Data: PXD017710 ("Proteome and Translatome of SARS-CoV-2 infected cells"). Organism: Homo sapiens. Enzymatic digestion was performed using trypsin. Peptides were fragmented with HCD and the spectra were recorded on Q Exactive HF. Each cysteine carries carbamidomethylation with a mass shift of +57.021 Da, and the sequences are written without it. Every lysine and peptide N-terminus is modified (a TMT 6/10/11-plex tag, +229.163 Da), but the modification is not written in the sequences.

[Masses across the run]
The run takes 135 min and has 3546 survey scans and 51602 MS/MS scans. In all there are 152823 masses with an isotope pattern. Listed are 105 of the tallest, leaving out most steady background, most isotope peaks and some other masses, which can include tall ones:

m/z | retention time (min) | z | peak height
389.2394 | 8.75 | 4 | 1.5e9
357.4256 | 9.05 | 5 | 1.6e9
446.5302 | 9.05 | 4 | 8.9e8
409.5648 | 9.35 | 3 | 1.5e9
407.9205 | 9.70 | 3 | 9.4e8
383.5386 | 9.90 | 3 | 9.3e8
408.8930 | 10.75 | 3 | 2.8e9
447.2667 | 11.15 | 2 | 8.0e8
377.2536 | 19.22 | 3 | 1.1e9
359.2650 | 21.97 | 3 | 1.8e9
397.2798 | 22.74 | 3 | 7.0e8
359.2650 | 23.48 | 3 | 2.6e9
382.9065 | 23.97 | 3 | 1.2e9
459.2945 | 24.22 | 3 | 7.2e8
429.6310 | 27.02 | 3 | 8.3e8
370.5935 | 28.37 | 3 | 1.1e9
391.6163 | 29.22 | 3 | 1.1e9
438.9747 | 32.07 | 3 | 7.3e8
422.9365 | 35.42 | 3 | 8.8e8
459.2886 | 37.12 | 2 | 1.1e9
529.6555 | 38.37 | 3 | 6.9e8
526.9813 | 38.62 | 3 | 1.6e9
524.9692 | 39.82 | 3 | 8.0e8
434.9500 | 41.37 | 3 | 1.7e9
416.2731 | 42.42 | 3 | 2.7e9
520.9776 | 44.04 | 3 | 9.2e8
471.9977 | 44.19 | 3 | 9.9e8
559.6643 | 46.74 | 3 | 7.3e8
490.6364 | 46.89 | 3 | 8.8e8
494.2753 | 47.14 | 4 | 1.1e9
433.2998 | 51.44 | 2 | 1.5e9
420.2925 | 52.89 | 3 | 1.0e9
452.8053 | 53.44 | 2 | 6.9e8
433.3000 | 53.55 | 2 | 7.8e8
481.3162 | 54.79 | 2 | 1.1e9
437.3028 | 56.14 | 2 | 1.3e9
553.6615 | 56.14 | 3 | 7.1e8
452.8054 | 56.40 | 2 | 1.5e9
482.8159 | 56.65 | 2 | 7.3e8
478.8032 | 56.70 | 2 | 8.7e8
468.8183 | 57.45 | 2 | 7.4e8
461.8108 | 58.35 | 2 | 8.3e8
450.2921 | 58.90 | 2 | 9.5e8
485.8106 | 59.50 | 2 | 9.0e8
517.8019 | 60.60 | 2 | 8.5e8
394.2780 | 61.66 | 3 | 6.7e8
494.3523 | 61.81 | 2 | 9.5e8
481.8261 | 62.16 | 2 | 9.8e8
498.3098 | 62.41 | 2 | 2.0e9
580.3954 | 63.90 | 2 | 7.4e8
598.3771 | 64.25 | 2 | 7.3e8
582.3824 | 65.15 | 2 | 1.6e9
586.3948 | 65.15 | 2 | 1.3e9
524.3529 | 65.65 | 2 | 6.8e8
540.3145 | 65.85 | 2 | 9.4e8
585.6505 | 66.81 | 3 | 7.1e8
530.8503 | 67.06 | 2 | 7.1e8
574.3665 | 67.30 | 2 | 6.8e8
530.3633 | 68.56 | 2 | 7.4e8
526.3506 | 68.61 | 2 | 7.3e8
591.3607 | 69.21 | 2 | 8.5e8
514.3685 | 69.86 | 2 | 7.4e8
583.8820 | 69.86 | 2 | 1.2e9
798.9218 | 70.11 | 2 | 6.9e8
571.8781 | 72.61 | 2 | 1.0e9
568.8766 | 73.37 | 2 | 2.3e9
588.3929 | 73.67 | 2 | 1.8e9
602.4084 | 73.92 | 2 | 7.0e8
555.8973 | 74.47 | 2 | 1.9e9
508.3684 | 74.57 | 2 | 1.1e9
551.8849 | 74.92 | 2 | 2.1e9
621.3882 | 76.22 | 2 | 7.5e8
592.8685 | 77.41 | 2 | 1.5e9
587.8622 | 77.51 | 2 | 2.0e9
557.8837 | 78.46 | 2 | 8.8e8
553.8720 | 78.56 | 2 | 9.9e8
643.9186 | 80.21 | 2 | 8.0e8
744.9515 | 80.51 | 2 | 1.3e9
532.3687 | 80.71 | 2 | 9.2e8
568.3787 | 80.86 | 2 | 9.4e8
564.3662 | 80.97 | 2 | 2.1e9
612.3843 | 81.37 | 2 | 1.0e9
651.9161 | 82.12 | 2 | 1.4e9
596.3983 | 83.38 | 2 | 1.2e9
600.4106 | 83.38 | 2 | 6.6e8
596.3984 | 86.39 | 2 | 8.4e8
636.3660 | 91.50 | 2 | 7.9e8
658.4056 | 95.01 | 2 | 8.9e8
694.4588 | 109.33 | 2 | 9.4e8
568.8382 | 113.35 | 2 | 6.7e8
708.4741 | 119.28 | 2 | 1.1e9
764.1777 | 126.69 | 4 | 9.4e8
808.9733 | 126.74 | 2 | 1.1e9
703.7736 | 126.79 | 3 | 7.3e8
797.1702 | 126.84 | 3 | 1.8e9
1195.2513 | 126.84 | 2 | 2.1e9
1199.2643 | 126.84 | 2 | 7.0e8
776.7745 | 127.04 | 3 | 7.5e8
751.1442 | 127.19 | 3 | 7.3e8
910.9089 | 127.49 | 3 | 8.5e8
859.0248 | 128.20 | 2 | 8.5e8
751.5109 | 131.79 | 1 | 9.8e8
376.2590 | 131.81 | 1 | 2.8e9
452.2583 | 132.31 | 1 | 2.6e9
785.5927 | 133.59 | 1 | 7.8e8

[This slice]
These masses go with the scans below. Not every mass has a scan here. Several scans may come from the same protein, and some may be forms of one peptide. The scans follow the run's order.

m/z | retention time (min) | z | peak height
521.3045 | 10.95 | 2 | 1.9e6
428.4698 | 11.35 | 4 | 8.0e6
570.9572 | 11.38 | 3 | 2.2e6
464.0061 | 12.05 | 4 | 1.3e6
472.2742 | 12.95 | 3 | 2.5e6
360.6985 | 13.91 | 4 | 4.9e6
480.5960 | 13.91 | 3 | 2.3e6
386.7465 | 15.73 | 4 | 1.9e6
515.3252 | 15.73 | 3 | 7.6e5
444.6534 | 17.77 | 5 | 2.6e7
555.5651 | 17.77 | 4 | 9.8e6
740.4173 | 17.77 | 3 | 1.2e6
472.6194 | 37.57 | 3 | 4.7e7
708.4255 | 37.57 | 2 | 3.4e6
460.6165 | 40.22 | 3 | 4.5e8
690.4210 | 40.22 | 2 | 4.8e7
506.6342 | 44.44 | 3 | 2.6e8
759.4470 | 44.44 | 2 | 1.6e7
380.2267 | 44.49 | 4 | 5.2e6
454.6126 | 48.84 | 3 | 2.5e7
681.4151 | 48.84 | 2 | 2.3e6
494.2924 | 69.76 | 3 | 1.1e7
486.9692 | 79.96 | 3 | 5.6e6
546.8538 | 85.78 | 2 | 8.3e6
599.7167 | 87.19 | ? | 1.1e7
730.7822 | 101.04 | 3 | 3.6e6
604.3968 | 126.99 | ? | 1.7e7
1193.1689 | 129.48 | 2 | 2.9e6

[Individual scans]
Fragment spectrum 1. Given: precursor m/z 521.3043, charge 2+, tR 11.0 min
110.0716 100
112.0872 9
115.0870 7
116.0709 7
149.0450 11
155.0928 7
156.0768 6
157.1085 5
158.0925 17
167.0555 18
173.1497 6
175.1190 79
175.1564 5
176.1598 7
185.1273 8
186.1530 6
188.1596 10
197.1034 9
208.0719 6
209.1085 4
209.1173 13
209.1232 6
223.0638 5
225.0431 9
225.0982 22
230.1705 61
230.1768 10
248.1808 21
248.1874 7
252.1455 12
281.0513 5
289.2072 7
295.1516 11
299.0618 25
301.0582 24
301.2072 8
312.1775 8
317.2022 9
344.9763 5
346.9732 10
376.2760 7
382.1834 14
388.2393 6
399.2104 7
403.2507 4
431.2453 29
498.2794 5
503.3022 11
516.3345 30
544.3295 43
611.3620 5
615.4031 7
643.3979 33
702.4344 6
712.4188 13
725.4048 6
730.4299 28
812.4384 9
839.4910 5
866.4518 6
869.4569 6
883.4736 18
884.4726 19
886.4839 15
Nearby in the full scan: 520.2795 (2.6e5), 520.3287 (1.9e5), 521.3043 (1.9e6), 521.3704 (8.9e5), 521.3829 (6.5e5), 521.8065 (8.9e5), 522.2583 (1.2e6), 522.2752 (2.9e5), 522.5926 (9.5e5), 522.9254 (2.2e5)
Hits:
- SNLVSHR, probability 0.99
Source protein: DNA-binding protein REPIN1 (REPIN1, Q9BWE0)
Marked peaks:
mz,ion
110.0716,immonium H
112.0872,immonium R-NH3
157.1085,y1-H2O+
158.0925,y1-NH3+
175.1190,y1+
197.1034,internal SH-CO
225.0982,internal SH
230.1705,tag ion
289.2072,a1+
295.1516,y2-NH3+
312.1775,y2+
317.2022,b1+
382.1834,y3-NH3+
399.2104,y3+
403.2507,a2+
431.2453,b2+
498.2794,y4+
516.3345,a3+
544.3295,b3+
611.3620,y5+
615.4031,a4+
643.3979,b4+
702.4344,a5+
712.4188,b5-H2O+
725.4048,y6+
730.4299,b5+

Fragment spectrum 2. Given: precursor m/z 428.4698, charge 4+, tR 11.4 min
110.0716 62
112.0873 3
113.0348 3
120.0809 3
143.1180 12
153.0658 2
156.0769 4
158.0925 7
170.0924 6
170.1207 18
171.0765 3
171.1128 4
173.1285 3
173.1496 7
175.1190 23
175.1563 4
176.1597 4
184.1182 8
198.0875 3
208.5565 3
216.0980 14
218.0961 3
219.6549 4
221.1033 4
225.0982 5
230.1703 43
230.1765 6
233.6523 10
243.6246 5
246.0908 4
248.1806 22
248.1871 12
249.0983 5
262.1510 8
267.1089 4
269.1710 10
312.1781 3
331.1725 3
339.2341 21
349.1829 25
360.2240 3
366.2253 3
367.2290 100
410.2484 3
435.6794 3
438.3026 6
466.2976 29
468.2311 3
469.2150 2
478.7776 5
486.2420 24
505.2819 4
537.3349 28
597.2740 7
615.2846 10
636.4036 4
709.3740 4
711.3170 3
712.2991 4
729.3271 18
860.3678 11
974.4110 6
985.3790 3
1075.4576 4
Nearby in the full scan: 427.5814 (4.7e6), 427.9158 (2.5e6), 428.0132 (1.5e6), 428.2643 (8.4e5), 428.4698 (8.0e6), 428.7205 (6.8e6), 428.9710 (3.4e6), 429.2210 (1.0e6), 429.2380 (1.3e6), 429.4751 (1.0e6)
Hits:
- HVAVTNMNEHSSR, probability 0.99
Source protein: Kinesin-1 heavy chain (KIF5B, P33176) (or a close relative)
Marked peaks:
mz,ion
110.0716,immonium H
112.0873,immonium R-NH3
143.1180,internal VA-CO
158.0925,y1-NH3+
171.1128,internal VA
175.1190,y1+
184.1182,b1++
198.0875,internal TN-H2O
216.0980,internal TN
218.0961,internal NM-CO
225.0982,internal HS
230.1703,tag ion
233.6523,b2++
243.6246,y4++
246.0908,internal NM
249.0983,internal EH-H2O
262.1510,y2+
267.1089,internal EH
269.1710,b3++
331.1725,y3-H2O+
339.2341,a1+
349.1829,y3+
360.2240,b5-H2O++
367.2290,b1+
438.3026,a2+
466.2976,b2+
468.2311,y4-H2O+
469.2150,y4-NH3+
486.2420,y4+
537.3349,b3+
597.2740,y5-H2O+
615.2846,y5+
636.4036,b4+
711.3170,y6-H2O+
712.2991,y6-NH3+
729.3271,y6+
860.3678,y7+
974.4110,y8+
1075.4576,y9+

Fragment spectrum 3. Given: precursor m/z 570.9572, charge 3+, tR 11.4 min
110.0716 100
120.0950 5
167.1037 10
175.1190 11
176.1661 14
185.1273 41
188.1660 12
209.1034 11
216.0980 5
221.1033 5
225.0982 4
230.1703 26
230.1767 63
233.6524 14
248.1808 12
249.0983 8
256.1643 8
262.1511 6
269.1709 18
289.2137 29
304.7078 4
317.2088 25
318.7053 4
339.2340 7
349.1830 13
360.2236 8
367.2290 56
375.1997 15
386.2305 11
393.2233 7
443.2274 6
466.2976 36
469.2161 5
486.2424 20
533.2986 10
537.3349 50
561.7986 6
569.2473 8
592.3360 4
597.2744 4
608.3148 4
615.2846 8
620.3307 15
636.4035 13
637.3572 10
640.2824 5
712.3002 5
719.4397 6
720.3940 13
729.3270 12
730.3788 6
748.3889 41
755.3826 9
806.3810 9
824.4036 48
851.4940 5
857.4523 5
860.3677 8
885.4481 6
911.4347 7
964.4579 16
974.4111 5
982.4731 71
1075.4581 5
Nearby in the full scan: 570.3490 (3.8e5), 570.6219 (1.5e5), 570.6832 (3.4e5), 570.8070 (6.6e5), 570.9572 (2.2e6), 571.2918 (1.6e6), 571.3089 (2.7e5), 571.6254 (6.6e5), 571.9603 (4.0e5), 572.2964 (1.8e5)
The same neutral mass as scan 2, at another charge and at about the same time. The peaks in common include that scan's y2+, y3+, y4+, y5+, y6+, y7+, y8+ and y9+.
Hits:
- HVAVTNMNEHSSR, probability 0.99
Source protein: Kinesin-1 heavy chain (KIF5B, P33176) (or a close relative)
Marked peaks:
mz,ion
110.0716,immonium H
175.1190,y1+
216.0980,internal TN
225.0982,internal HS
230.1703,tag ion
233.6524,b2++
262.1511,y2+
269.1709,b3++
318.7053,b4++
339.2340,a1+
349.1830,y3+
360.2236,b5-H2O++
367.2290,b1+
466.2976,b2+
469.2161,y4-NH3+
486.2424,y4+
537.3349,b3+
597.2744,y5-H2O+
615.2846,y5+
636.4035,b4+
712.3002,y6-NH3+
719.4397,b5-H2O+
729.3270,y6+
851.4940,b6+
860.3677,y7+
974.4111,y8+
1075.4581,y9+

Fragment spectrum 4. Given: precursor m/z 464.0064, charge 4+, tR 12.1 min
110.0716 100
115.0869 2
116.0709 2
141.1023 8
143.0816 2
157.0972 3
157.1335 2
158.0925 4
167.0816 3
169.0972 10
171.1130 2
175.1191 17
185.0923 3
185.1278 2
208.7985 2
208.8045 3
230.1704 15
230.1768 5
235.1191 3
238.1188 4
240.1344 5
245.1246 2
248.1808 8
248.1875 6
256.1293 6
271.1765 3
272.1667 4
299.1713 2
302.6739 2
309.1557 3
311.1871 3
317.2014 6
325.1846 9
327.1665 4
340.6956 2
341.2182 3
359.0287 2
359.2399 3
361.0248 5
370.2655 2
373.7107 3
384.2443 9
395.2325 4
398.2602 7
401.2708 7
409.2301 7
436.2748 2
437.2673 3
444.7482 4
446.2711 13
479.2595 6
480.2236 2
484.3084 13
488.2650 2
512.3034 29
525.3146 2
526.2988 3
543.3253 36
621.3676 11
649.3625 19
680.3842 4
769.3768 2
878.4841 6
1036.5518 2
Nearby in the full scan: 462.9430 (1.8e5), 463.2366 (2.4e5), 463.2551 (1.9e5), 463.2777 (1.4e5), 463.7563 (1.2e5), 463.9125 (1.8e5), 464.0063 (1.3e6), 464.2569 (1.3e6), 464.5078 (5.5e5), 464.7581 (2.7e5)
Hits:
- PGQHPAASPTHPSAIR, probability 0.99
Source protein: Kinesin-1 heavy chain (KIF5B, P33176)
Marked peaks:
mz,ion
110.0716,immonium H
115.0869,internal AA-CO
141.1023,internal PA-CO
143.0816,internal AA
157.0972,internal SP-CO
157.1335,internal AI-CO
158.0925,y1-NH3+
167.0816,internal SP-H2O
169.0972,internal PA
175.1191,y1+
185.0923,internal SP
185.1278,internal AI
230.1704,tag ion
235.1191,internal HP
238.1188,internal ASP-H2O
240.1344,internal PAA
256.1293,internal ASP
271.1765,y2-NH3+
272.1667,y5++
325.1846,b4++
327.1665,internal PAAS
340.6956,y6++
359.2399,y3+
373.7107,b5++
384.2443,b2+
409.2301,b6++
444.7482,b7++
446.2711,y4+
479.2595,b8-H2O++
484.3084,a3+
488.2650,b8++
512.3034,b3+
525.3146,y5-H2O+
526.2988,y5-NH3+
543.3253,y5+
621.3676,a4+
649.3625,b4+
680.3842,y6+
878.4841,y8+
1036.5518,y10+

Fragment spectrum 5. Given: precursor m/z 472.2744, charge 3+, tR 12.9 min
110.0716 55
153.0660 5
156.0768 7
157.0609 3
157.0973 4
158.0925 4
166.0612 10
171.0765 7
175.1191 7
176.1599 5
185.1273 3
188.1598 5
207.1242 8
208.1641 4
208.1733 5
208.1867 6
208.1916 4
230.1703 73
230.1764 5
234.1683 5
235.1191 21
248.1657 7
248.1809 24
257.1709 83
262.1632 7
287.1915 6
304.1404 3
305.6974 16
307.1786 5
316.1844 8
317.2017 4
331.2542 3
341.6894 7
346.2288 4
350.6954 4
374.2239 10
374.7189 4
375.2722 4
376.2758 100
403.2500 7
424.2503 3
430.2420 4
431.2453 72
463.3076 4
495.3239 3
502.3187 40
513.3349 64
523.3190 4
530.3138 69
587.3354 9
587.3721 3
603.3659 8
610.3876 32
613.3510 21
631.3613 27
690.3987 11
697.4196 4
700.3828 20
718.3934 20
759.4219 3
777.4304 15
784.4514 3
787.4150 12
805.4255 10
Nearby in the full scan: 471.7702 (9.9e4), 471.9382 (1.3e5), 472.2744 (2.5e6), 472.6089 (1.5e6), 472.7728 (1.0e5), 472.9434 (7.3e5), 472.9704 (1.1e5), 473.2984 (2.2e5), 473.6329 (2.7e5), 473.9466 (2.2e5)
Hits:
- GSGVTSSPHK, probability 0.99
Source protein: Microtubule cross-linking factor 1 (MTCL1, Q9Y4B5)
Marked peaks:
mz,ion
110.0716,immonium H
157.0973,internal GV
207.1242,internal PH-CO
230.1703,tag ion
235.1191,internal PH
257.1709,y2++
287.1915,b1+
305.6974,y3++
346.2288,a2+
374.2239,b2+
376.2758,y1+
403.2500,a3+
431.2453,b3+
495.3239,y2-H2O+
502.3187,a4+
513.3349,y2+
530.3138,b4+
603.3659,a5+
610.3876,y3+
613.3510,b5-H2O+
631.3613,b5+
690.3987,a6+
697.4196,y4+
700.3828,b6-H2O+
718.3934,b6+
777.4304,a7+
784.4514,y5+
787.4150,b7-H2O+
805.4255,b7+

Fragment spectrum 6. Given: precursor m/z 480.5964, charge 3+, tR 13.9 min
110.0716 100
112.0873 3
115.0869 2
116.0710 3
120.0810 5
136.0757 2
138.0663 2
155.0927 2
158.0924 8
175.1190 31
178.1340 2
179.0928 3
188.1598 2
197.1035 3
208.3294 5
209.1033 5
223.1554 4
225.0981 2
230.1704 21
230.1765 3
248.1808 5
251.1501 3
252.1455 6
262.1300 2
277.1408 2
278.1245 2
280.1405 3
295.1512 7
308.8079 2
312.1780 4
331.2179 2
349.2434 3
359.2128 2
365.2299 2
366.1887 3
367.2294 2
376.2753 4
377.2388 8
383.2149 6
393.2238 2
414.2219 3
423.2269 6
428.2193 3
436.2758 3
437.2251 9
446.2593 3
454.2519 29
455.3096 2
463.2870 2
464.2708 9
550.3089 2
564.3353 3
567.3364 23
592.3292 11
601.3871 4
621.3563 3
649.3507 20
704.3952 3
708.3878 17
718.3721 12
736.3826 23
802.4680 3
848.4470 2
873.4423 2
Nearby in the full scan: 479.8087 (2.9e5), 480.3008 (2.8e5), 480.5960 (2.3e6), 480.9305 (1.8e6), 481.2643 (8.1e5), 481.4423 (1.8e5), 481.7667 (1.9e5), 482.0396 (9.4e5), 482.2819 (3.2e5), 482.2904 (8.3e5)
Hits:
- FSQGSHLAAHR, probability 0.99
Source protein: DNA-binding protein REPIN1 (REPIN1, Q9BWE0)
Marked peaks:
mz,ion
110.0716,immonium H
112.0873,immonium R-NH3
120.0810,immonium F
158.0924,y1-NH3+
175.1190,y1+
197.1035,internal SH-CO
209.1033,internal AH
223.1554,internal HL-CO
225.0981,internal SH
230.1704,tag ion
251.1501,internal HL
280.1405,internal AAH
295.1512,y2-NH3+
312.1780,y2+
349.2434,a1+
366.1887,y3-NH3+
377.2388,b1+
383.2149,y3+
393.2238,internal HLAA
428.2193,b6-H2O++
436.2758,a2+
437.2251,b6++
446.2593,b2-H2O+
454.2519,y4+
464.2708,b2+
550.3089,y5-NH3+
564.3353,a3+
567.3364,y5+
592.3292,b3+
621.3563,a4+
649.3507,b4+
704.3952,y6+
708.3878,a5+
718.3721,b5-H2O+
736.3826,b5+
848.4470,y8+
873.4423,b6+

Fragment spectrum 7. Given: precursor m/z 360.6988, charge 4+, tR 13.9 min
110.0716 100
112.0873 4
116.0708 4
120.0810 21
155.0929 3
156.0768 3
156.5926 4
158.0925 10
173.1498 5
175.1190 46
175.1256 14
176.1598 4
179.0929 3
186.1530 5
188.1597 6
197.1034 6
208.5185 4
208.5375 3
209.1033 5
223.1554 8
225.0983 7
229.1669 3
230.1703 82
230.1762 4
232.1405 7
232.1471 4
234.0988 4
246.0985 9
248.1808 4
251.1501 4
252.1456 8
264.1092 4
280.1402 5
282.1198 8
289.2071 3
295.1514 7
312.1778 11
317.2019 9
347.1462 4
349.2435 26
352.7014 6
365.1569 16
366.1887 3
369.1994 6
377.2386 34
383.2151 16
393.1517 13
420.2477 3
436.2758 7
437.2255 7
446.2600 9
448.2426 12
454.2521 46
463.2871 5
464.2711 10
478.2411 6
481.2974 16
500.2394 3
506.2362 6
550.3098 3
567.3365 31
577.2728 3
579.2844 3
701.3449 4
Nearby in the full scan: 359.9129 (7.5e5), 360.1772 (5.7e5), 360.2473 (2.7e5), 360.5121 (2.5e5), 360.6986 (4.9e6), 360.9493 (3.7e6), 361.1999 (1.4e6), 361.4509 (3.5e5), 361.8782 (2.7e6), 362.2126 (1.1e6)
Same neutral mass as scan 6, at another charge and at about the same time. Shared peaks include scan 6's b1+, b2+, b6++, y1+, y2+, y3+, y4+ and y5+.
Hits:
- FSQGSHLAAHR, probability 0.99
Source protein: DNA-binding protein REPIN1 (REPIN1, Q9BWE0)
Marked peaks:
mz,ion
110.0716,immonium H
112.0873,immonium R-NH3
120.0810,immonium F
156.5926,y2++
158.0925,y1-NH3+
175.1190,y1+
197.1034,internal SH-CO
209.1033,internal AH
223.1554,internal HL-CO
225.0983,internal SH
230.1703,tag ion
251.1501,internal HL
264.1092,internal GSH-H2O
280.1402,internal AAH
282.1198,internal GSH
295.1514,y2-NH3+
312.1778,y2+
349.2435,a1+
352.7014,y6++
366.1887,y3-NH3+
377.2386,b1+
383.2151,y3+
436.2758,a2+
437.2255,b6++
446.2600,b2-H2O+
454.2521,y4+
464.2711,b2+
550.3098,y5-NH3+
567.3365,y5+

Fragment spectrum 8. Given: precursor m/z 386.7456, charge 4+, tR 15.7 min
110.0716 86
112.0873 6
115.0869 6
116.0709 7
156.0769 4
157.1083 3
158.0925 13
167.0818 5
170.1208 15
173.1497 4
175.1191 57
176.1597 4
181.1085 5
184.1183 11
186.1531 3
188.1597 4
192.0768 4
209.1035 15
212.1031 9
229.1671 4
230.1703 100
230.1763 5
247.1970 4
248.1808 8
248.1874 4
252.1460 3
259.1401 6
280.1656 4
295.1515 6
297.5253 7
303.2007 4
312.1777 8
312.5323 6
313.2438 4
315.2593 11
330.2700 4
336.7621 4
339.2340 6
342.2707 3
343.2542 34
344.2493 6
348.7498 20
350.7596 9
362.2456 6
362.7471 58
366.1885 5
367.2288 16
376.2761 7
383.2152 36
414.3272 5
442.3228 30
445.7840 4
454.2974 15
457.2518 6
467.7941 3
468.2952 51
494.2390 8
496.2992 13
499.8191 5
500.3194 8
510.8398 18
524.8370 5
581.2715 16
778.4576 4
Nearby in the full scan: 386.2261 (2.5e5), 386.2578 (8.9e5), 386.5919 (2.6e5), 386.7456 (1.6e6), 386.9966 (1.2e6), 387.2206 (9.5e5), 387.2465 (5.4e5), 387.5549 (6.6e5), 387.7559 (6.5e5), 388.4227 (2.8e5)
Hits:
- HKPNLIAHR, probability 0.99
Source protein: DNA-binding protein REPIN1 (REPIN1, Q9BWE0)
Marked peaks:
mz,ion
110.0716,immonium H
112.0873,immonium R-NH3
157.1083,y1-H2O+
158.0925,y1-NH3+
175.1191,y1+
181.1085,internal AH-CO
184.1183,b1++
209.1035,internal AH
212.1031,internal PN
230.1703,tag ion
295.1515,y2-NH3+
312.1777,y2+
312.5323,b4+++
339.2340,a1+
362.7471,b2++
366.1885,y3-NH3+
367.2288,b1+
383.2152,y3+
468.2952,b4++
496.2992,y4+
524.8370,b5++

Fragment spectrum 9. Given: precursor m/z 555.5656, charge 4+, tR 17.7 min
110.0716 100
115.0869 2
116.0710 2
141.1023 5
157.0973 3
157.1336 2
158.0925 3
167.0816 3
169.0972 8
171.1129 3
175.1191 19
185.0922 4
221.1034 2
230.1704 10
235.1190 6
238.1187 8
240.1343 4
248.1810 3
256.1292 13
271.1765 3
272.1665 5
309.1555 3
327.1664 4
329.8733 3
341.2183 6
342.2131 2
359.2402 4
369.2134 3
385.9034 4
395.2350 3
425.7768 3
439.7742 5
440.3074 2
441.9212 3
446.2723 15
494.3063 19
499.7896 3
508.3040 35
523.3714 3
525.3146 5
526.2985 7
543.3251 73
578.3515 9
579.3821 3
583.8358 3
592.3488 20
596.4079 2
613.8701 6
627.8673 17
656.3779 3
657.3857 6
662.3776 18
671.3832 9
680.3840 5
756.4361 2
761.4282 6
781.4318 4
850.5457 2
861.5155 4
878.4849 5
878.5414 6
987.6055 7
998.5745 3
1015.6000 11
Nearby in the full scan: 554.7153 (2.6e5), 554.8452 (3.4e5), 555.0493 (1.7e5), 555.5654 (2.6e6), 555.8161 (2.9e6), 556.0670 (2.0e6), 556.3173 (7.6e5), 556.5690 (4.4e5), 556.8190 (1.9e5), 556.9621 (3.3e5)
Against scan 4, the neutral mass is about 366.24 Da heavier. The peaks in common include that scan's y1+, y3+, y4+, y5+, y5++, y6+ and y8+. Shifted by that mass, divided by the ion's charge: that scan's b3+ to 878.5414 (b6+ here), b4+ to 1015.6000 (b7+ here), b4++ to 508.3040 (b7++ here), b6++ to 592.3488 (b9++ here), b7++ to 627.8673 (b10++ here).
Hits:
- PIRPGQHPAASPTHPSAIR, probability 0.99
Source protein: Kinesin-1 heavy chain (KIF5B, P33176)
Marked peaks:
mz,ion
110.0716,immonium H
141.1023,internal PA-CO
157.0973,internal SP-CO
158.0925,y1-NH3+
167.0816,internal SP-H2O
169.0972,internal PA
175.1191,y1+
185.0922,internal SP
230.1704,tag ion
235.1190,internal HP
238.1187,internal ASP-H2O
240.1343,internal PAA
256.1292,internal ASP
271.1765,y2-NH3+
272.1665,y5++
327.1664,internal PAAS
342.2131,y3-NH3+
359.2402,y3+
369.2134,internal PSAI
395.2350,b9+++
439.7742,b6++
440.3074,b2+
446.2723,y4+
499.7896,b7-NH3++
508.3040,b7++
525.3146,y5-H2O+
526.2985,y5-NH3+
543.3251,y5+
579.3821,b3-NH3+
583.8358,b9-NH3++
592.3488,b9++
596.4079,b3+
627.8673,b10++
662.3776,y6-H2O+
671.3832,b11++
680.3840,y6+
761.4282,b13-H2O++
781.4318,y7+
850.5457,a6+
861.5155,b6-NH3+
878.4849,y8+
878.5414,b6+
987.6055,a7+
998.5745,b7-NH3+
1015.6000,b7+

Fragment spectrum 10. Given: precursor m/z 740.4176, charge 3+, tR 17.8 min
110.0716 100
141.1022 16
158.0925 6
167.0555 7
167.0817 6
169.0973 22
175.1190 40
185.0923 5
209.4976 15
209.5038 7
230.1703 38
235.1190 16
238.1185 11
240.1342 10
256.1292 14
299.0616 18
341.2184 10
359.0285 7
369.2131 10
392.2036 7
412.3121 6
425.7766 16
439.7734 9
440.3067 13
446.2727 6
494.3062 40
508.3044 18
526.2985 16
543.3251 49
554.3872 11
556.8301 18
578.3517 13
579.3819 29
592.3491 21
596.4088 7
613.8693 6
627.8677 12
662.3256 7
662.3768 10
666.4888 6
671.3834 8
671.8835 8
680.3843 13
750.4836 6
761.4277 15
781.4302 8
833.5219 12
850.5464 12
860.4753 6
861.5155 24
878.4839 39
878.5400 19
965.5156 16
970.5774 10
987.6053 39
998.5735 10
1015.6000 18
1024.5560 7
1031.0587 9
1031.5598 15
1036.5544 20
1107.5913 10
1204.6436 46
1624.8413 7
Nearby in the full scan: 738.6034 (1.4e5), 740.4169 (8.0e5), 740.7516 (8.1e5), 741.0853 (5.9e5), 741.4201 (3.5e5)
The same neutral mass as scan 9, at another charge and at about the same time. Shared peaks include scan 9's b10++, b11++, y1+, y4+, y5+, y6+, y7+ and y8+.
Hits:
- PIRPGQHPAASPTHPSAIR, probability 0.99
Source protein: Kinesin-1 heavy chain (KIF5B, P33176)
Marked peaks:
mz,ion
110.0716,immonium H
141.1022,internal PA-CO
158.0925,y1-NH3+
167.0817,internal SP-H2O
169.0973,internal PA
175.1190,y1+
185.0923,internal SP
230.1703,tag ion
235.1190,internal HP
238.1185,internal ASP-H2O
240.1342,internal PAA
256.1292,internal ASP
369.2131,internal PSAI
412.3121,a2+
439.7734,b6++
440.3067,b2+
446.2727,y4+
508.3044,b7++
526.2985,y5-NH3+
543.3251,y5+
556.8301,b8++
579.3819,b3-NH3+
592.3491,b9++
596.4088,b3+
627.8677,b10++
662.3768,y6-H2O+
671.3834,b11++
671.8835,b11++ 13C
680.3843,y6+
750.4836,b5+
761.4277,b13-H2O++
781.4302,y7+
850.5464,a6+
860.4753,y8-H2O+
861.5155,b6-NH3+
878.4839,y8+
878.5400,b6+
965.5156,y9+
987.6053,a7+
998.5735,b7-NH3+
1015.6000,b7+
1036.5544,y10+
1107.5913,y11+
1204.6436,y12+

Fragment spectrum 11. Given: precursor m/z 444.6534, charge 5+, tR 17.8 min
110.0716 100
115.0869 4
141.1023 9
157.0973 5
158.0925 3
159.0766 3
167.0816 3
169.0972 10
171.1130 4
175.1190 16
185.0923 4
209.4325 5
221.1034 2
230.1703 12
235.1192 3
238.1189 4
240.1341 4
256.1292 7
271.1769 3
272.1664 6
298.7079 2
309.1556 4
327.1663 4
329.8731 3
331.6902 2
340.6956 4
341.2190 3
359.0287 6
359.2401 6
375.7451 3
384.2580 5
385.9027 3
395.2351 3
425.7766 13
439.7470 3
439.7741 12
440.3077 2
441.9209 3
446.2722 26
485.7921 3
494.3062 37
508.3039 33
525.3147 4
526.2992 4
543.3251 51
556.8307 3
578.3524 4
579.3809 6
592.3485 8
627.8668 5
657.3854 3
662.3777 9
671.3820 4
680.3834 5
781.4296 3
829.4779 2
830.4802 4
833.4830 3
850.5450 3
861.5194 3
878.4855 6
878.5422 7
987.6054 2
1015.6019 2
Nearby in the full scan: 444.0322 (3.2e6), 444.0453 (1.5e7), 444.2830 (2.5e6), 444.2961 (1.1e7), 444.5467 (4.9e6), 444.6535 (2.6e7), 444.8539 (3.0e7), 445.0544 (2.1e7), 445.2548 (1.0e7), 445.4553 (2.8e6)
The same neutral mass as scan 10, in a different charge state and at about the same time. Recurring here: that scan's b10++, b11++, y1+, y4+, y5+, y6+, y7+ and y8+.
Hits:
- PIRPGQHPAASPTHPSAIR, probability 0.99
Source protein: Kinesin-1 heavy chain (KIF5B, P33176)
Marked peaks:
mz,ion
110.0716,immonium H
141.1023,internal PA-CO
157.0973,internal SP-CO
158.0925,y1-NH3+
159.0766,internal AS
167.0816,internal SP-H2O
169.0972,internal PA
175.1190,y1+
185.0923,internal SP
230.1703,tag ion
235.1192,internal HP
238.1189,internal ASP-H2O
240.1341,internal PAA
256.1292,internal ASP
271.1769,y2-NH3+
272.1664,y5++
298.7079,b3++
327.1663,internal PAAS
331.6902,y6-H2O++
340.6956,y6++
359.2401,y3+
375.7451,b5++
395.2351,b9+++
439.7470,y8++
439.7741,b6++
440.3077,b2+
446.2722,y4+
508.3039,b7++
525.3147,y5-H2O+
526.2992,y5-NH3+
543.3251,y5+
556.8307,b8++
579.3809,b3-NH3+
592.3485,b9++
627.8668,b10++
662.3777,y6-H2O+
671.3820,b11++
680.3834,y6+
781.4296,y7+
850.5450,a6+
861.5194,b6-NH3+
878.4855,y8+
878.5422,b6+
987.6054,a7+
1015.6019,b7+

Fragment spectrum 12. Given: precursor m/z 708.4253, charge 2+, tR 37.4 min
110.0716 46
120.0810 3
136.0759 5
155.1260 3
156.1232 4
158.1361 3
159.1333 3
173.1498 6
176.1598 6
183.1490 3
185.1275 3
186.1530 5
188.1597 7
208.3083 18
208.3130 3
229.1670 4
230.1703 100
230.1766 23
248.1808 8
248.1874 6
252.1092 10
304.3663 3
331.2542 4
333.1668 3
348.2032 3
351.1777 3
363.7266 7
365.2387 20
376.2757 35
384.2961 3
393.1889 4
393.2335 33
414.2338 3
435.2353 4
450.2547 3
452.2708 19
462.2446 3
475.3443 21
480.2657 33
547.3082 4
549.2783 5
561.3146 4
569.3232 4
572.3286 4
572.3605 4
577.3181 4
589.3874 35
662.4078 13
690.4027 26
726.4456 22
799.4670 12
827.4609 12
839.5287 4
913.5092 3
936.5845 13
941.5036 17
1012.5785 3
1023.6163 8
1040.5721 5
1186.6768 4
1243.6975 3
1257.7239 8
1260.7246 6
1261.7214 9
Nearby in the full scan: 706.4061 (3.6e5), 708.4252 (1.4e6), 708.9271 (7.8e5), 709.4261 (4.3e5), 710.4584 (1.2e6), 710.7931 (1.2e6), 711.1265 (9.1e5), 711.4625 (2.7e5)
Hits:
- YSPLHNVK, probability 0.99
Source protein: Prolyl endopeptidase (PREP, P48147)
Marked peaks:
mz,ion
110.0716,immonium H
136.0759,immonium Y
230.1703,tag ion
252.1092,internal HN
348.2032,internal PLH
351.1777,internal HNV
363.7266,y4++
365.2387,a1+
376.2757,y1+
393.2335,b1+
414.2338,b5++
435.2353,internal SPLH
452.2708,a2+
462.2446,internal PLHN
475.3443,y2+
480.2657,b2+
561.3146,internal PLHNV
572.3605,y3-NH3+
577.3181,b3+
589.3874,y3+
662.4078,a4+
690.4027,b4+
726.4456,y4+
799.4670,a5+
827.4609,b5+
839.5287,y5+
913.5092,a6+
936.5845,y6+
941.5036,b6+
1012.5785,a7+
1023.6163,y7+
1040.5721,b7+

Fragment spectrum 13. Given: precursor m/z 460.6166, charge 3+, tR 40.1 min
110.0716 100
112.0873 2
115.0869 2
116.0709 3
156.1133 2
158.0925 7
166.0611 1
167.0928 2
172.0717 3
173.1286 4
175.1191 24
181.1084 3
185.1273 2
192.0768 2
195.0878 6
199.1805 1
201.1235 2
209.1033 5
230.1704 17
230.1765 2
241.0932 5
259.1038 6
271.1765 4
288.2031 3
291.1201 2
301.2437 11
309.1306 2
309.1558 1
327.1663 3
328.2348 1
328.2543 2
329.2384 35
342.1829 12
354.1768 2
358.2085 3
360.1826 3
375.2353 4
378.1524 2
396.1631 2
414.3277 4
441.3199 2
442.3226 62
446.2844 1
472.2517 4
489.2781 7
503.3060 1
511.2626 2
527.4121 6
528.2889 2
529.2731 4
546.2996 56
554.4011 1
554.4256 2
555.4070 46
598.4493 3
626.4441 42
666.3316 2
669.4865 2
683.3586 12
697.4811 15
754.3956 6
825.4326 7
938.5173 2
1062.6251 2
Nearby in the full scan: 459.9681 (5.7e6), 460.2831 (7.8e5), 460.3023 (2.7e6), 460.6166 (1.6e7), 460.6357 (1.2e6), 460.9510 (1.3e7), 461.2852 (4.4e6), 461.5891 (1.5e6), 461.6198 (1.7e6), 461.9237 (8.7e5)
Hits:
- VLIAAHGNSLR, probability 0.99
Source protein: Phosphoglycerate mutase 1 (PGAM1, P18669) (or a close relative)
Marked peaks:
mz,ion
110.0716,immonium H
112.0873,immonium R-NH3
158.0925,y1-NH3+
167.0928,internal HG-CO
172.0717,internal GN
173.1286,internal SL-CO
175.1191,y1+
181.1084,internal AH-CO
185.1273,internal IA
195.0878,internal HG
201.1235,internal SL
209.1033,internal AH
230.1704,tag ion
241.0932,internal GNS-H2O
259.1038,internal GNS
271.1765,y2-NH3+
288.2031,y2+
301.2437,a1+
309.1306,internal HGN
329.2384,b1+
342.1829,y6++
358.2085,y3-NH3+
375.2353,y3+
396.1631,internal HGNS
414.3277,a2+
442.3226,b2+
446.2844,b7++
472.2517,y4-NH3+
489.2781,y4+
503.3060,b8++
527.4121,a3+
528.2889,y5-H2O+
529.2731,y5-NH3+
546.2996,y5+
555.4070,b3+
598.4493,a4+
626.4441,b4+
666.3316,y6-NH3+
669.4865,a5+
683.3586,y6+
697.4811,b5+
754.3956,y7+
825.4326,y8+
938.5173,y9+

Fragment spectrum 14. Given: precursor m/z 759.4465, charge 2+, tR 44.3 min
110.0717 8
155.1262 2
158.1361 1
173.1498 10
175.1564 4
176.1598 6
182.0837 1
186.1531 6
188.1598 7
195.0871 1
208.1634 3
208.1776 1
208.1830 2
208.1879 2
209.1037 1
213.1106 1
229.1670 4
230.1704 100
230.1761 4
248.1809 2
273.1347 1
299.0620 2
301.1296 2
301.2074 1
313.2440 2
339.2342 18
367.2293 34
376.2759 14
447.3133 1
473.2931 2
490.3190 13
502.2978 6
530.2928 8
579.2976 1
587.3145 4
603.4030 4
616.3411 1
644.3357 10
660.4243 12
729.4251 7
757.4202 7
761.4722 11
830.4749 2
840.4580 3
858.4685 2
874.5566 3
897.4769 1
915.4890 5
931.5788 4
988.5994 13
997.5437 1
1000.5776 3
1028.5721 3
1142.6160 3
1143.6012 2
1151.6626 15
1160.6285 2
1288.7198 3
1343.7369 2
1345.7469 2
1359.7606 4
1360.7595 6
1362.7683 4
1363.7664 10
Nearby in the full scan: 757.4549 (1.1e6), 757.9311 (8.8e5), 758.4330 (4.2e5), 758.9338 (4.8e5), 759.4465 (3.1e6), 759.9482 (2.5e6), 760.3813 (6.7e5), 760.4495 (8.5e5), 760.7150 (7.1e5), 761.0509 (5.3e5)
Hits:
- HYGGLTGLNK, probability 0.99
Source protein: Phosphoglycerate mutase 1 (PGAM1, P18669) (or a close relative)
Marked peaks:
mz,ion
110.0717,immonium H
230.1704,tag ion
339.2342,a1+
367.2293,b1+
376.2759,y1+
473.2931,y2-NH3+
490.3190,y2+
502.2978,a2+
530.2928,b2+
587.3145,b3+
603.4030,y3+
616.3411,a4+
644.3357,b4+
660.4243,y4+
729.4251,a5+
757.4202,b5+
761.4722,y5+
830.4749,a6+
840.4580,b6-H2O+
858.4685,b6+
874.5566,y6+
897.4769,b7-H2O+
915.4890,b7+
931.5788,y7+
988.5994,y8+
1000.5776,a8+
1028.5721,b8+
1142.6160,b9+
1151.6626,y9+

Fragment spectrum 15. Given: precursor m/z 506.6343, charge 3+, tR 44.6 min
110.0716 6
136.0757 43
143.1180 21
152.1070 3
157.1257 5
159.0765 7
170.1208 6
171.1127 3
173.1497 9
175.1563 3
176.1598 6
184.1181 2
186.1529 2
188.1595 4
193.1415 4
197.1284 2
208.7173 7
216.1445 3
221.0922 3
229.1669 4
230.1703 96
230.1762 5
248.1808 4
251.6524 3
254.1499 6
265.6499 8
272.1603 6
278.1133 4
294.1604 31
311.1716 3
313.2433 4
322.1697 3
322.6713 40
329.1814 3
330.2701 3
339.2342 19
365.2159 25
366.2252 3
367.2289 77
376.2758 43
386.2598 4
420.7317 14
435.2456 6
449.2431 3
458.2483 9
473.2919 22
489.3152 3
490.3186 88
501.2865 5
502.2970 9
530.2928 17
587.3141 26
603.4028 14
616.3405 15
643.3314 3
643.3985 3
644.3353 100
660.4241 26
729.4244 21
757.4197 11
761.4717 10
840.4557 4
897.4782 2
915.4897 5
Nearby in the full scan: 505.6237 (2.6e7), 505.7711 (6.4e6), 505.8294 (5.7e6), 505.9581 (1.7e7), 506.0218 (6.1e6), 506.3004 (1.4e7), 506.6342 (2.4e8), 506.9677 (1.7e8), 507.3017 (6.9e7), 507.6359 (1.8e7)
The same neutral mass as scan 14, in a different charge state and at about the same time. The peaks in common include scan 14's b4+, b5+, b7+, y1+, y2+, y3+, y4+ and y5+.
Hits:
- HYGGLTGLNK, probability 0.99
Source protein: Phosphoglycerate mutase 1 (PGAM1, P18669) (or a close relative)
Marked peaks:
mz,ion
110.0716,immonium H
136.0757,immonium Y
143.1180,internal GL-CO
159.0765,internal TG
171.1127,internal GL
184.1181,b1++
221.0922,internal YG
230.1703,tag ion
254.1499,internal GLT-H2O
265.6499,b2++
272.1603,internal GLT
278.1133,internal YGG
294.1604,b3++
322.6713,b4++
329.1814,internal GGLT
339.2342,a1+
367.2289,b1+
376.2758,y1+
420.7317,b6-H2O++
449.2431,b7-H2O++
458.2483,b7++
473.2919,y2-NH3+
490.3186,y2+
502.2970,a2+
530.2928,b2+
587.3141,b3+
603.4028,y3+
616.3405,a4+
643.3985,y4-NH3+
644.3353,b4+
660.4241,y4+
729.4244,a5+
757.4197,b5+
761.4717,y5+
840.4557,b6-H2O+
897.4782,b7-H2O+
915.4897,b7+

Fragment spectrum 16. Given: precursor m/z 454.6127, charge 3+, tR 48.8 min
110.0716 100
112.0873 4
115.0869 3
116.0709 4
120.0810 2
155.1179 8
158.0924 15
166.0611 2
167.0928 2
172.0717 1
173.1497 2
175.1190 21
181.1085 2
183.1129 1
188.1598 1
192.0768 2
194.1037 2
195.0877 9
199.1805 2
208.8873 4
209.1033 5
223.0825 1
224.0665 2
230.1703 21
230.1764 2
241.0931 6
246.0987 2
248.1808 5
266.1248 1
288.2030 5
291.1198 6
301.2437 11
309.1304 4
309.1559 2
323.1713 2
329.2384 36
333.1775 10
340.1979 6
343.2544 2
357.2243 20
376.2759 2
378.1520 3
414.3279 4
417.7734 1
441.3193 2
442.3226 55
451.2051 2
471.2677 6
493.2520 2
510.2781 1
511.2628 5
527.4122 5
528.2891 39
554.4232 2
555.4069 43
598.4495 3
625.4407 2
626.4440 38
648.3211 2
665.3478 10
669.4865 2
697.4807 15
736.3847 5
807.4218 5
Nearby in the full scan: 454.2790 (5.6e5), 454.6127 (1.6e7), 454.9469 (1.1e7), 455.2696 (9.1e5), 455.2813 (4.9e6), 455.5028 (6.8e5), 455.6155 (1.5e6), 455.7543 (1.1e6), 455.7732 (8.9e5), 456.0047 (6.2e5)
Relative to scan 13, this peptide measures about 18.01 Da lighter. Recurring here: that scan's b1+, b2+, b3+, b4+, b5+, y1+ and y2+. Moved by the same mass, divided by the ion's charge: that scan's y3+ to 357.2243, y4+ to 471.2677, y5+ to 528.2891, y6+ to 665.3478, y6++ to 333.1775.
Hits:
- VLIAAHGNS[Dehydrated]LR, probability 0.90
Source protein: Phosphoglycerate mutase 1 (PGAM1, P18669) (or a close relative)
Marked peaks:
mz,ion
110.0716,immonium H
112.0873,immonium R-NH3
155.1179,internal S[Dehydrated]L-CO
158.0924,y1-NH3+
167.0928,internal HG-CO
172.0717,internal GN
175.1190,y1+
181.1085,internal AH-CO
183.1129,internal S[Dehydrated]L
195.0877,internal HG
209.1033,internal AH
223.0825,internal GNS[Dehydrated]-H2O
230.1703,tag ion
241.0931,internal GNS[Dehydrated]
266.1248,internal AHG
288.2030,y2+
301.2437,a1+
309.1304,internal HGN
329.2384,b1+
333.1775,y6++
340.1979,y3-NH3+
357.2243,y3+
378.1520,internal HGNS[Dehydrated]
414.3279,a2+
417.7734,b6++
442.3226,b2+
471.2677,y4+
510.2781,y5-H2O+
511.2628,y5-NH3+
527.4122,a3+
528.2891,y5+
555.4069,b3+
598.4495,a4+
626.4440,b4+
648.3211,y6-NH3+
665.3478,y6+
669.4865,a5+
697.4807,b5+
736.3847,y7+
807.4218,y8+

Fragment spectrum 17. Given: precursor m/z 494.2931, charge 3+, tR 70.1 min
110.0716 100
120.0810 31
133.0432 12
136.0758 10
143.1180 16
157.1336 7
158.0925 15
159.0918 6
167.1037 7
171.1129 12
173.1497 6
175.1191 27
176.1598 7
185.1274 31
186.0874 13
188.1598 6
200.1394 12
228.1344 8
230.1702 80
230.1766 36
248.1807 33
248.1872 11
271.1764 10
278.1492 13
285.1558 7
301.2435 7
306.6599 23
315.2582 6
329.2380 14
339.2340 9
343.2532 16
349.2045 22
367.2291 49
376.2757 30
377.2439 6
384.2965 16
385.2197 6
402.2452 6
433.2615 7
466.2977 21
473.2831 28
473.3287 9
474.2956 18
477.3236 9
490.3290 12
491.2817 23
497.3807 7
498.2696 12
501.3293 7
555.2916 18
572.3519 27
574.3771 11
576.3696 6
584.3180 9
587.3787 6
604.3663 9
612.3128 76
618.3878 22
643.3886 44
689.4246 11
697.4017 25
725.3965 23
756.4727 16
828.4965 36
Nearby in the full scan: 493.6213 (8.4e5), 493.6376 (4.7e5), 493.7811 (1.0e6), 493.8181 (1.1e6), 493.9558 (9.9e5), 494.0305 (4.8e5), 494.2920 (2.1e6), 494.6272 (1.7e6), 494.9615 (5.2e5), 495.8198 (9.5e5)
Hits:
- HMGGILAVANIR, probability 0.99
Source protein: Prolyl endopeptidase (PREP, P48147)
Marked peaks:
mz,ion
110.0716,immonium H
143.1180,internal GI-CO
157.1336,internal LA-CO
158.0925,y1-NH3+
171.1129,internal GI
175.1191,y1+
185.1274,internal LA
186.0874,internal AN
200.1394,internal NI-CO
228.1344,internal NI
230.1702,tag ion
271.1764,y2-NH3+
278.1492,b3++
285.1558,internal VAN
306.6599,b4++
339.2340,a1+
367.2291,b1+
385.2197,y3-NH3+
402.2452,y3+
473.2831,y4+
498.2696,b2+
555.2916,b3+
572.3519,y5+
584.3180,a4+
612.3128,b4+
643.3886,y6+
697.4017,a5+
725.3965,b5+
756.4727,y7+

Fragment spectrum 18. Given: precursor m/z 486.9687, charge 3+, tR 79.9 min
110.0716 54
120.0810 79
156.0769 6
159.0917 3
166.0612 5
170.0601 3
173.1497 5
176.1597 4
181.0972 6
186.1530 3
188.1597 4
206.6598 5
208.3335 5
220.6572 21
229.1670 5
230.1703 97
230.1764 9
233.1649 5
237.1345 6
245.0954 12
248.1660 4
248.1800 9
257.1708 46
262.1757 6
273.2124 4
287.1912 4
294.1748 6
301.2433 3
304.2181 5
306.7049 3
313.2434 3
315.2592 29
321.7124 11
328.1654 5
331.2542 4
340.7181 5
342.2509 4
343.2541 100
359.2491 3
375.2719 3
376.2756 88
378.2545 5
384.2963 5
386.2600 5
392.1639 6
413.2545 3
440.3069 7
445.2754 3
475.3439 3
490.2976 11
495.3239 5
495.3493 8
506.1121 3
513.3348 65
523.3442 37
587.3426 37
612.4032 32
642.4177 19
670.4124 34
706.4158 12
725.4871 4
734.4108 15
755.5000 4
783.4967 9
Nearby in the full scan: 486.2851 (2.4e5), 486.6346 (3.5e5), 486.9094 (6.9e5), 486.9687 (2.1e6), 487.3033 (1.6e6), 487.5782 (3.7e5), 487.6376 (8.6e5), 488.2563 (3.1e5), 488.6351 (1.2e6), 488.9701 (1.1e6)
Hits:
- IPM[Oxidation]FIVHK, probability 0.99
Source protein: Prolyl endopeptidase (PREP, P48147)
Marked peaks:
mz,ion
110.0716,immonium H
120.0810,immonium F
230.1703,tag ion
237.1345,internal VH
245.0954,internal PM[Oxidation]
257.1708,y2++
306.7049,y3++
315.2592,a1+
343.2541,b1+
359.2491,y1-NH3+
376.2756,y1+
392.1639,internal PM[Oxidation]F
440.3069,b2+
495.3239,y2-H2O+
513.3348,y2+
523.3442,b3-CH4SO+
587.3426,b3+
612.4032,y3+
670.4124,b4-CH4SO+
706.4158,a4+
725.4871,y4+
734.4108,b4+
783.4967,b5-CH4SO+

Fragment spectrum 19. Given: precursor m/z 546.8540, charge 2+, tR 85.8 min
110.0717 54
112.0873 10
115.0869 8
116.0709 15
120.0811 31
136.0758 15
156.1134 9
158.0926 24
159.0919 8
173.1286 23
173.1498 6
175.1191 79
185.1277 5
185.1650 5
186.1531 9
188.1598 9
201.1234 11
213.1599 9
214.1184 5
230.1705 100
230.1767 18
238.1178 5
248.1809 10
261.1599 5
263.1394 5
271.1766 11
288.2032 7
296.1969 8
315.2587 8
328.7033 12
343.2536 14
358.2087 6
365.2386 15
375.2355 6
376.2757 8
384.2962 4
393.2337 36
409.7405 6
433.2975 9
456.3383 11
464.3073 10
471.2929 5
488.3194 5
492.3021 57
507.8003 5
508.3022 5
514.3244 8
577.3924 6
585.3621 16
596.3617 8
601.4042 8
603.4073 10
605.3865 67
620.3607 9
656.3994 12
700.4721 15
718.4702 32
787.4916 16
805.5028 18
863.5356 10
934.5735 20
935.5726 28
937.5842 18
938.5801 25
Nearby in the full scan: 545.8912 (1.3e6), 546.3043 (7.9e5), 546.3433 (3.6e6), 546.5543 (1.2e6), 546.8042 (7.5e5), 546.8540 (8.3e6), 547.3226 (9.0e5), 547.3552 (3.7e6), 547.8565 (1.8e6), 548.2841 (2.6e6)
Hits:
- YVLLSIR, probability 0.99
Source protein: Prolyl endopeptidase (PREP, P48147)
Marked peaks:
mz,ion
112.0873,immonium R-NH3
136.0758,immonium Y
158.0926,y1-NH3+
173.1286,internal LS-CO
175.1191,y1+
185.1650,internal VL-CO
201.1234,internal LS
213.1599,internal VL
230.1705,tag ion
271.1766,y2-NH3+
288.2032,y2+
358.2087,y3-NH3+
365.2386,a1+
375.2355,y3+
393.2337,b1+
464.3073,a2+
471.2929,y4-NH3+
488.3194,y4+
492.3021,b2+
577.3924,a3+
601.4042,y5+
605.3865,b3+
700.4721,y6+
718.4702,b4+
787.4916,b5-H2O+
805.5028,b5+

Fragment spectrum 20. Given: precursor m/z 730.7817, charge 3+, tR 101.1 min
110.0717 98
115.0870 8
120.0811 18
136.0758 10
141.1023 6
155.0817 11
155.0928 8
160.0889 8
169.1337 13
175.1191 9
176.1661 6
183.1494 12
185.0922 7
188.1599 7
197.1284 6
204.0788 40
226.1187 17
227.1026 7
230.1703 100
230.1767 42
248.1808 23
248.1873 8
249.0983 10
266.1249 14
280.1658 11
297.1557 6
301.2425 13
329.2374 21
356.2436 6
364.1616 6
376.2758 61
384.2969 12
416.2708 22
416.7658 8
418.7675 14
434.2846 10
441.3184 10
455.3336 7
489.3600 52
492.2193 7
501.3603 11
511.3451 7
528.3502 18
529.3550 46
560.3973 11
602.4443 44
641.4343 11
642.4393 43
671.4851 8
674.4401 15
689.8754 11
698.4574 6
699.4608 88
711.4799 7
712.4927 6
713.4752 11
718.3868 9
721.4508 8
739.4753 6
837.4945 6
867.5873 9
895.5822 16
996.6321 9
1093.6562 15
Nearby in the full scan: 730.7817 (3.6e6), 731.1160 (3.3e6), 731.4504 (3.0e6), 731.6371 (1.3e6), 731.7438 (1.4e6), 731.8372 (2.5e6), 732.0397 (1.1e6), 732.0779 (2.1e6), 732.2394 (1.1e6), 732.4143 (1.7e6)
Hits:
- VSLLGPVTTPEHQLLK, probability 0.99
Source protein: Rac GTPase-activating protein 1 (RACGAP1, Q9H0H5)
Marked peaks:
mz,ion
110.0717,immonium H
155.0817,internal GP
169.1337,internal PV-CO
197.1284,internal PV
227.1026,internal PE
230.1703,tag ion
266.1249,internal HQ
301.2425,a1+
329.2374,b1+
364.1616,internal PEH
376.2758,y1+
416.2708,b2+
434.2846,y5++
489.3600,y2+
492.2193,internal PEHQ
501.3603,a3+
511.3451,b3-H2O+
529.3550,b3+
602.4443,y3+
642.4393,b4+
699.4608,b5+
712.4927,y4-H2O+
713.4752,y4-NH3+
718.3868,internal PEHQLL
867.5873,a7+
895.5822,b7+
996.6321,b8+
1093.6562,y7+

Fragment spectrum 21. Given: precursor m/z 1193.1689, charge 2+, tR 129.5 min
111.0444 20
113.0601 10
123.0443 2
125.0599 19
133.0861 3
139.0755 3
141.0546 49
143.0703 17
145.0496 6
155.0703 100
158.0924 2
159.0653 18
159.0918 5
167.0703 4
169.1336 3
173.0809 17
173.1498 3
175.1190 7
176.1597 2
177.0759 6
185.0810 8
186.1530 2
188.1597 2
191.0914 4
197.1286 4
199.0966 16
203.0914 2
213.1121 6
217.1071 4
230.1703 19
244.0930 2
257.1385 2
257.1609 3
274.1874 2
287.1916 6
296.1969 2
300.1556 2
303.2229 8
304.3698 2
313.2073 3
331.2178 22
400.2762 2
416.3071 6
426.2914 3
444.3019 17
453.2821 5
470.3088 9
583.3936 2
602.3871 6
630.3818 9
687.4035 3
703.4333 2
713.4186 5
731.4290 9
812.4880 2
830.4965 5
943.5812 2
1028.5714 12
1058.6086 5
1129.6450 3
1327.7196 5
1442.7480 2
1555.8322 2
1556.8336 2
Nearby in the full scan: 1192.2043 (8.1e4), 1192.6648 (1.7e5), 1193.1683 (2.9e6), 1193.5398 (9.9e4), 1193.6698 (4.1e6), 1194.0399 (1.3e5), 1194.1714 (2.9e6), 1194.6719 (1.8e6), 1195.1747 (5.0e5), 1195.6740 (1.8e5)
Hits:
- TLWTVLDAIDQMWLPVVR, probability 0.99
Source protein: Phosphoglycerate mutase 1 (PGAM1, P18669) (or a close relative)
Marked peaks:
mz,ion
158.0924,y1-NH3+
159.0918,immonium W
175.1190,y1+
230.1703,tag ion
257.1609,y2-NH3+
274.1874,y2+
296.1969,internal PVV
300.1556,internal LDA
303.2229,a1+
331.2178,b1+
416.3071,a2+
426.2914,b2-H2O+
444.3019,b2+
453.2821,y4-NH3+
470.3088,y4+
583.3936,y5+
602.3871,a3+
630.3818,b3+
703.4333,a4+
713.4186,b4-H2O+
731.4290,b4+
812.4880,b5-H2O+
830.4965,b5+
943.5812,b6+
1028.5714,y8+
1058.6086,b7+
1129.6450,b8+
1327.7196,y11+
1442.7480,y12+
1555.8322,y13+
1556.8336,y13+ 13C

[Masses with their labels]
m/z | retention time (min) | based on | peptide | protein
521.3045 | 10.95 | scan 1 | SNLVSHR | REPIN1
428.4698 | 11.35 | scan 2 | HVAVTNMNEHSSR | KIF5B (or a close relative)
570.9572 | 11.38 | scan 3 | HVAVTNMNEHSSR | KIF5B (or a close relative)
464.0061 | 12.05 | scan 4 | PGQHPAASPTHPSAIR | KIF5B
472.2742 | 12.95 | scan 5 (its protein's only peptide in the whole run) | GSGVTSSPHK | MTCL1 (rests on one peptide)
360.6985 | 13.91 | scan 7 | FSQGSHLAAHR | REPIN1
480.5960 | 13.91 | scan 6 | FSQGSHLAAHR | REPIN1
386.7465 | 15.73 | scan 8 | HKPNLIAHR | REPIN1
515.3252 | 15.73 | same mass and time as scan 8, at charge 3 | HKPNLIAHR | REPIN1
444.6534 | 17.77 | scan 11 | PIRPGQHPAASPTHPSAIR | KIF5B
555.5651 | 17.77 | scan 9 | PIRPGQHPAASPTHPSAIR | KIF5B
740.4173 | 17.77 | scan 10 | PIRPGQHPAASPTHPSAIR | KIF5B
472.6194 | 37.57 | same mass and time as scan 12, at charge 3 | YSPLHNVK | PREP
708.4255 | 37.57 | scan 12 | YSPLHNVK | PREP
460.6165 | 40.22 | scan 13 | VLIAAHGNSLR | PGAM1 (or a close relative)
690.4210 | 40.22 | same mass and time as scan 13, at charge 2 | VLIAAHGNSLR | PGAM1 (or a close relative)
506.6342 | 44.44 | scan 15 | HYGGLTGLNK | PGAM1 (or a close relative)
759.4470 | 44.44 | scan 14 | HYGGLTGLNK | PGAM1 (or a close relative)
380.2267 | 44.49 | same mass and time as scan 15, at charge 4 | HYGGLTGLNK | PGAM1 (or a close relative)
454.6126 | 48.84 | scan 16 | VLIAAHGNS[Dehydrated]LR | PGAM1 (or a close relative)
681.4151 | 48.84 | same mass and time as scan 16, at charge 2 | VLIAAHGNS[Dehydrated]LR | PGAM1 (or a close relative)
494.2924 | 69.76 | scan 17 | HMGGILAVANIR | PREP
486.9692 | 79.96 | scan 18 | IPM[Oxidation]FIVHK | PREP
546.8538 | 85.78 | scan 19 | YVLLSIR | PREP
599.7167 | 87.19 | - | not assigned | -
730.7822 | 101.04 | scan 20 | VSLLGPVTTPEHQLLK | RACGAP1
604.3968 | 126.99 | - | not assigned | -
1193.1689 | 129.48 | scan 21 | TLWTVLDAIDQMWLPVVR | PGAM1 (or a close relative)

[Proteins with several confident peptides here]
- Scans 1, 6, 7 and 8: 3 peptides of DNA-binding protein REPIN1 (REPIN1, Q9BWE0). These scans cover residues 247-255, 440-450 and 500-506 of its 567 residues.
- Scans 2, 3, 4, 9, 10 and 11: 3 peptides of Kinesin-1 heavy chain (KIF5B, P33176). These scans cover residues 191-203 and 923-941 of its 963 residues. 1 of the peptides could also come from a close relative.
- Scans 12, 17, 18 and 19: 4 peptides of Prolyl endopeptidase (PREP, P48147). These scans cover residues 246-252, 450-457, 494-505 and 614-621 of its 710 residues.
- Scans 13, 14, 15, 16 and 21: 3 peptides of Phosphoglycerate mutase 1 (PGAM1, P18669). These scans cover residues 66-83, 91-100 and 181-191 of its 254 residues. Each could also come from a close relative.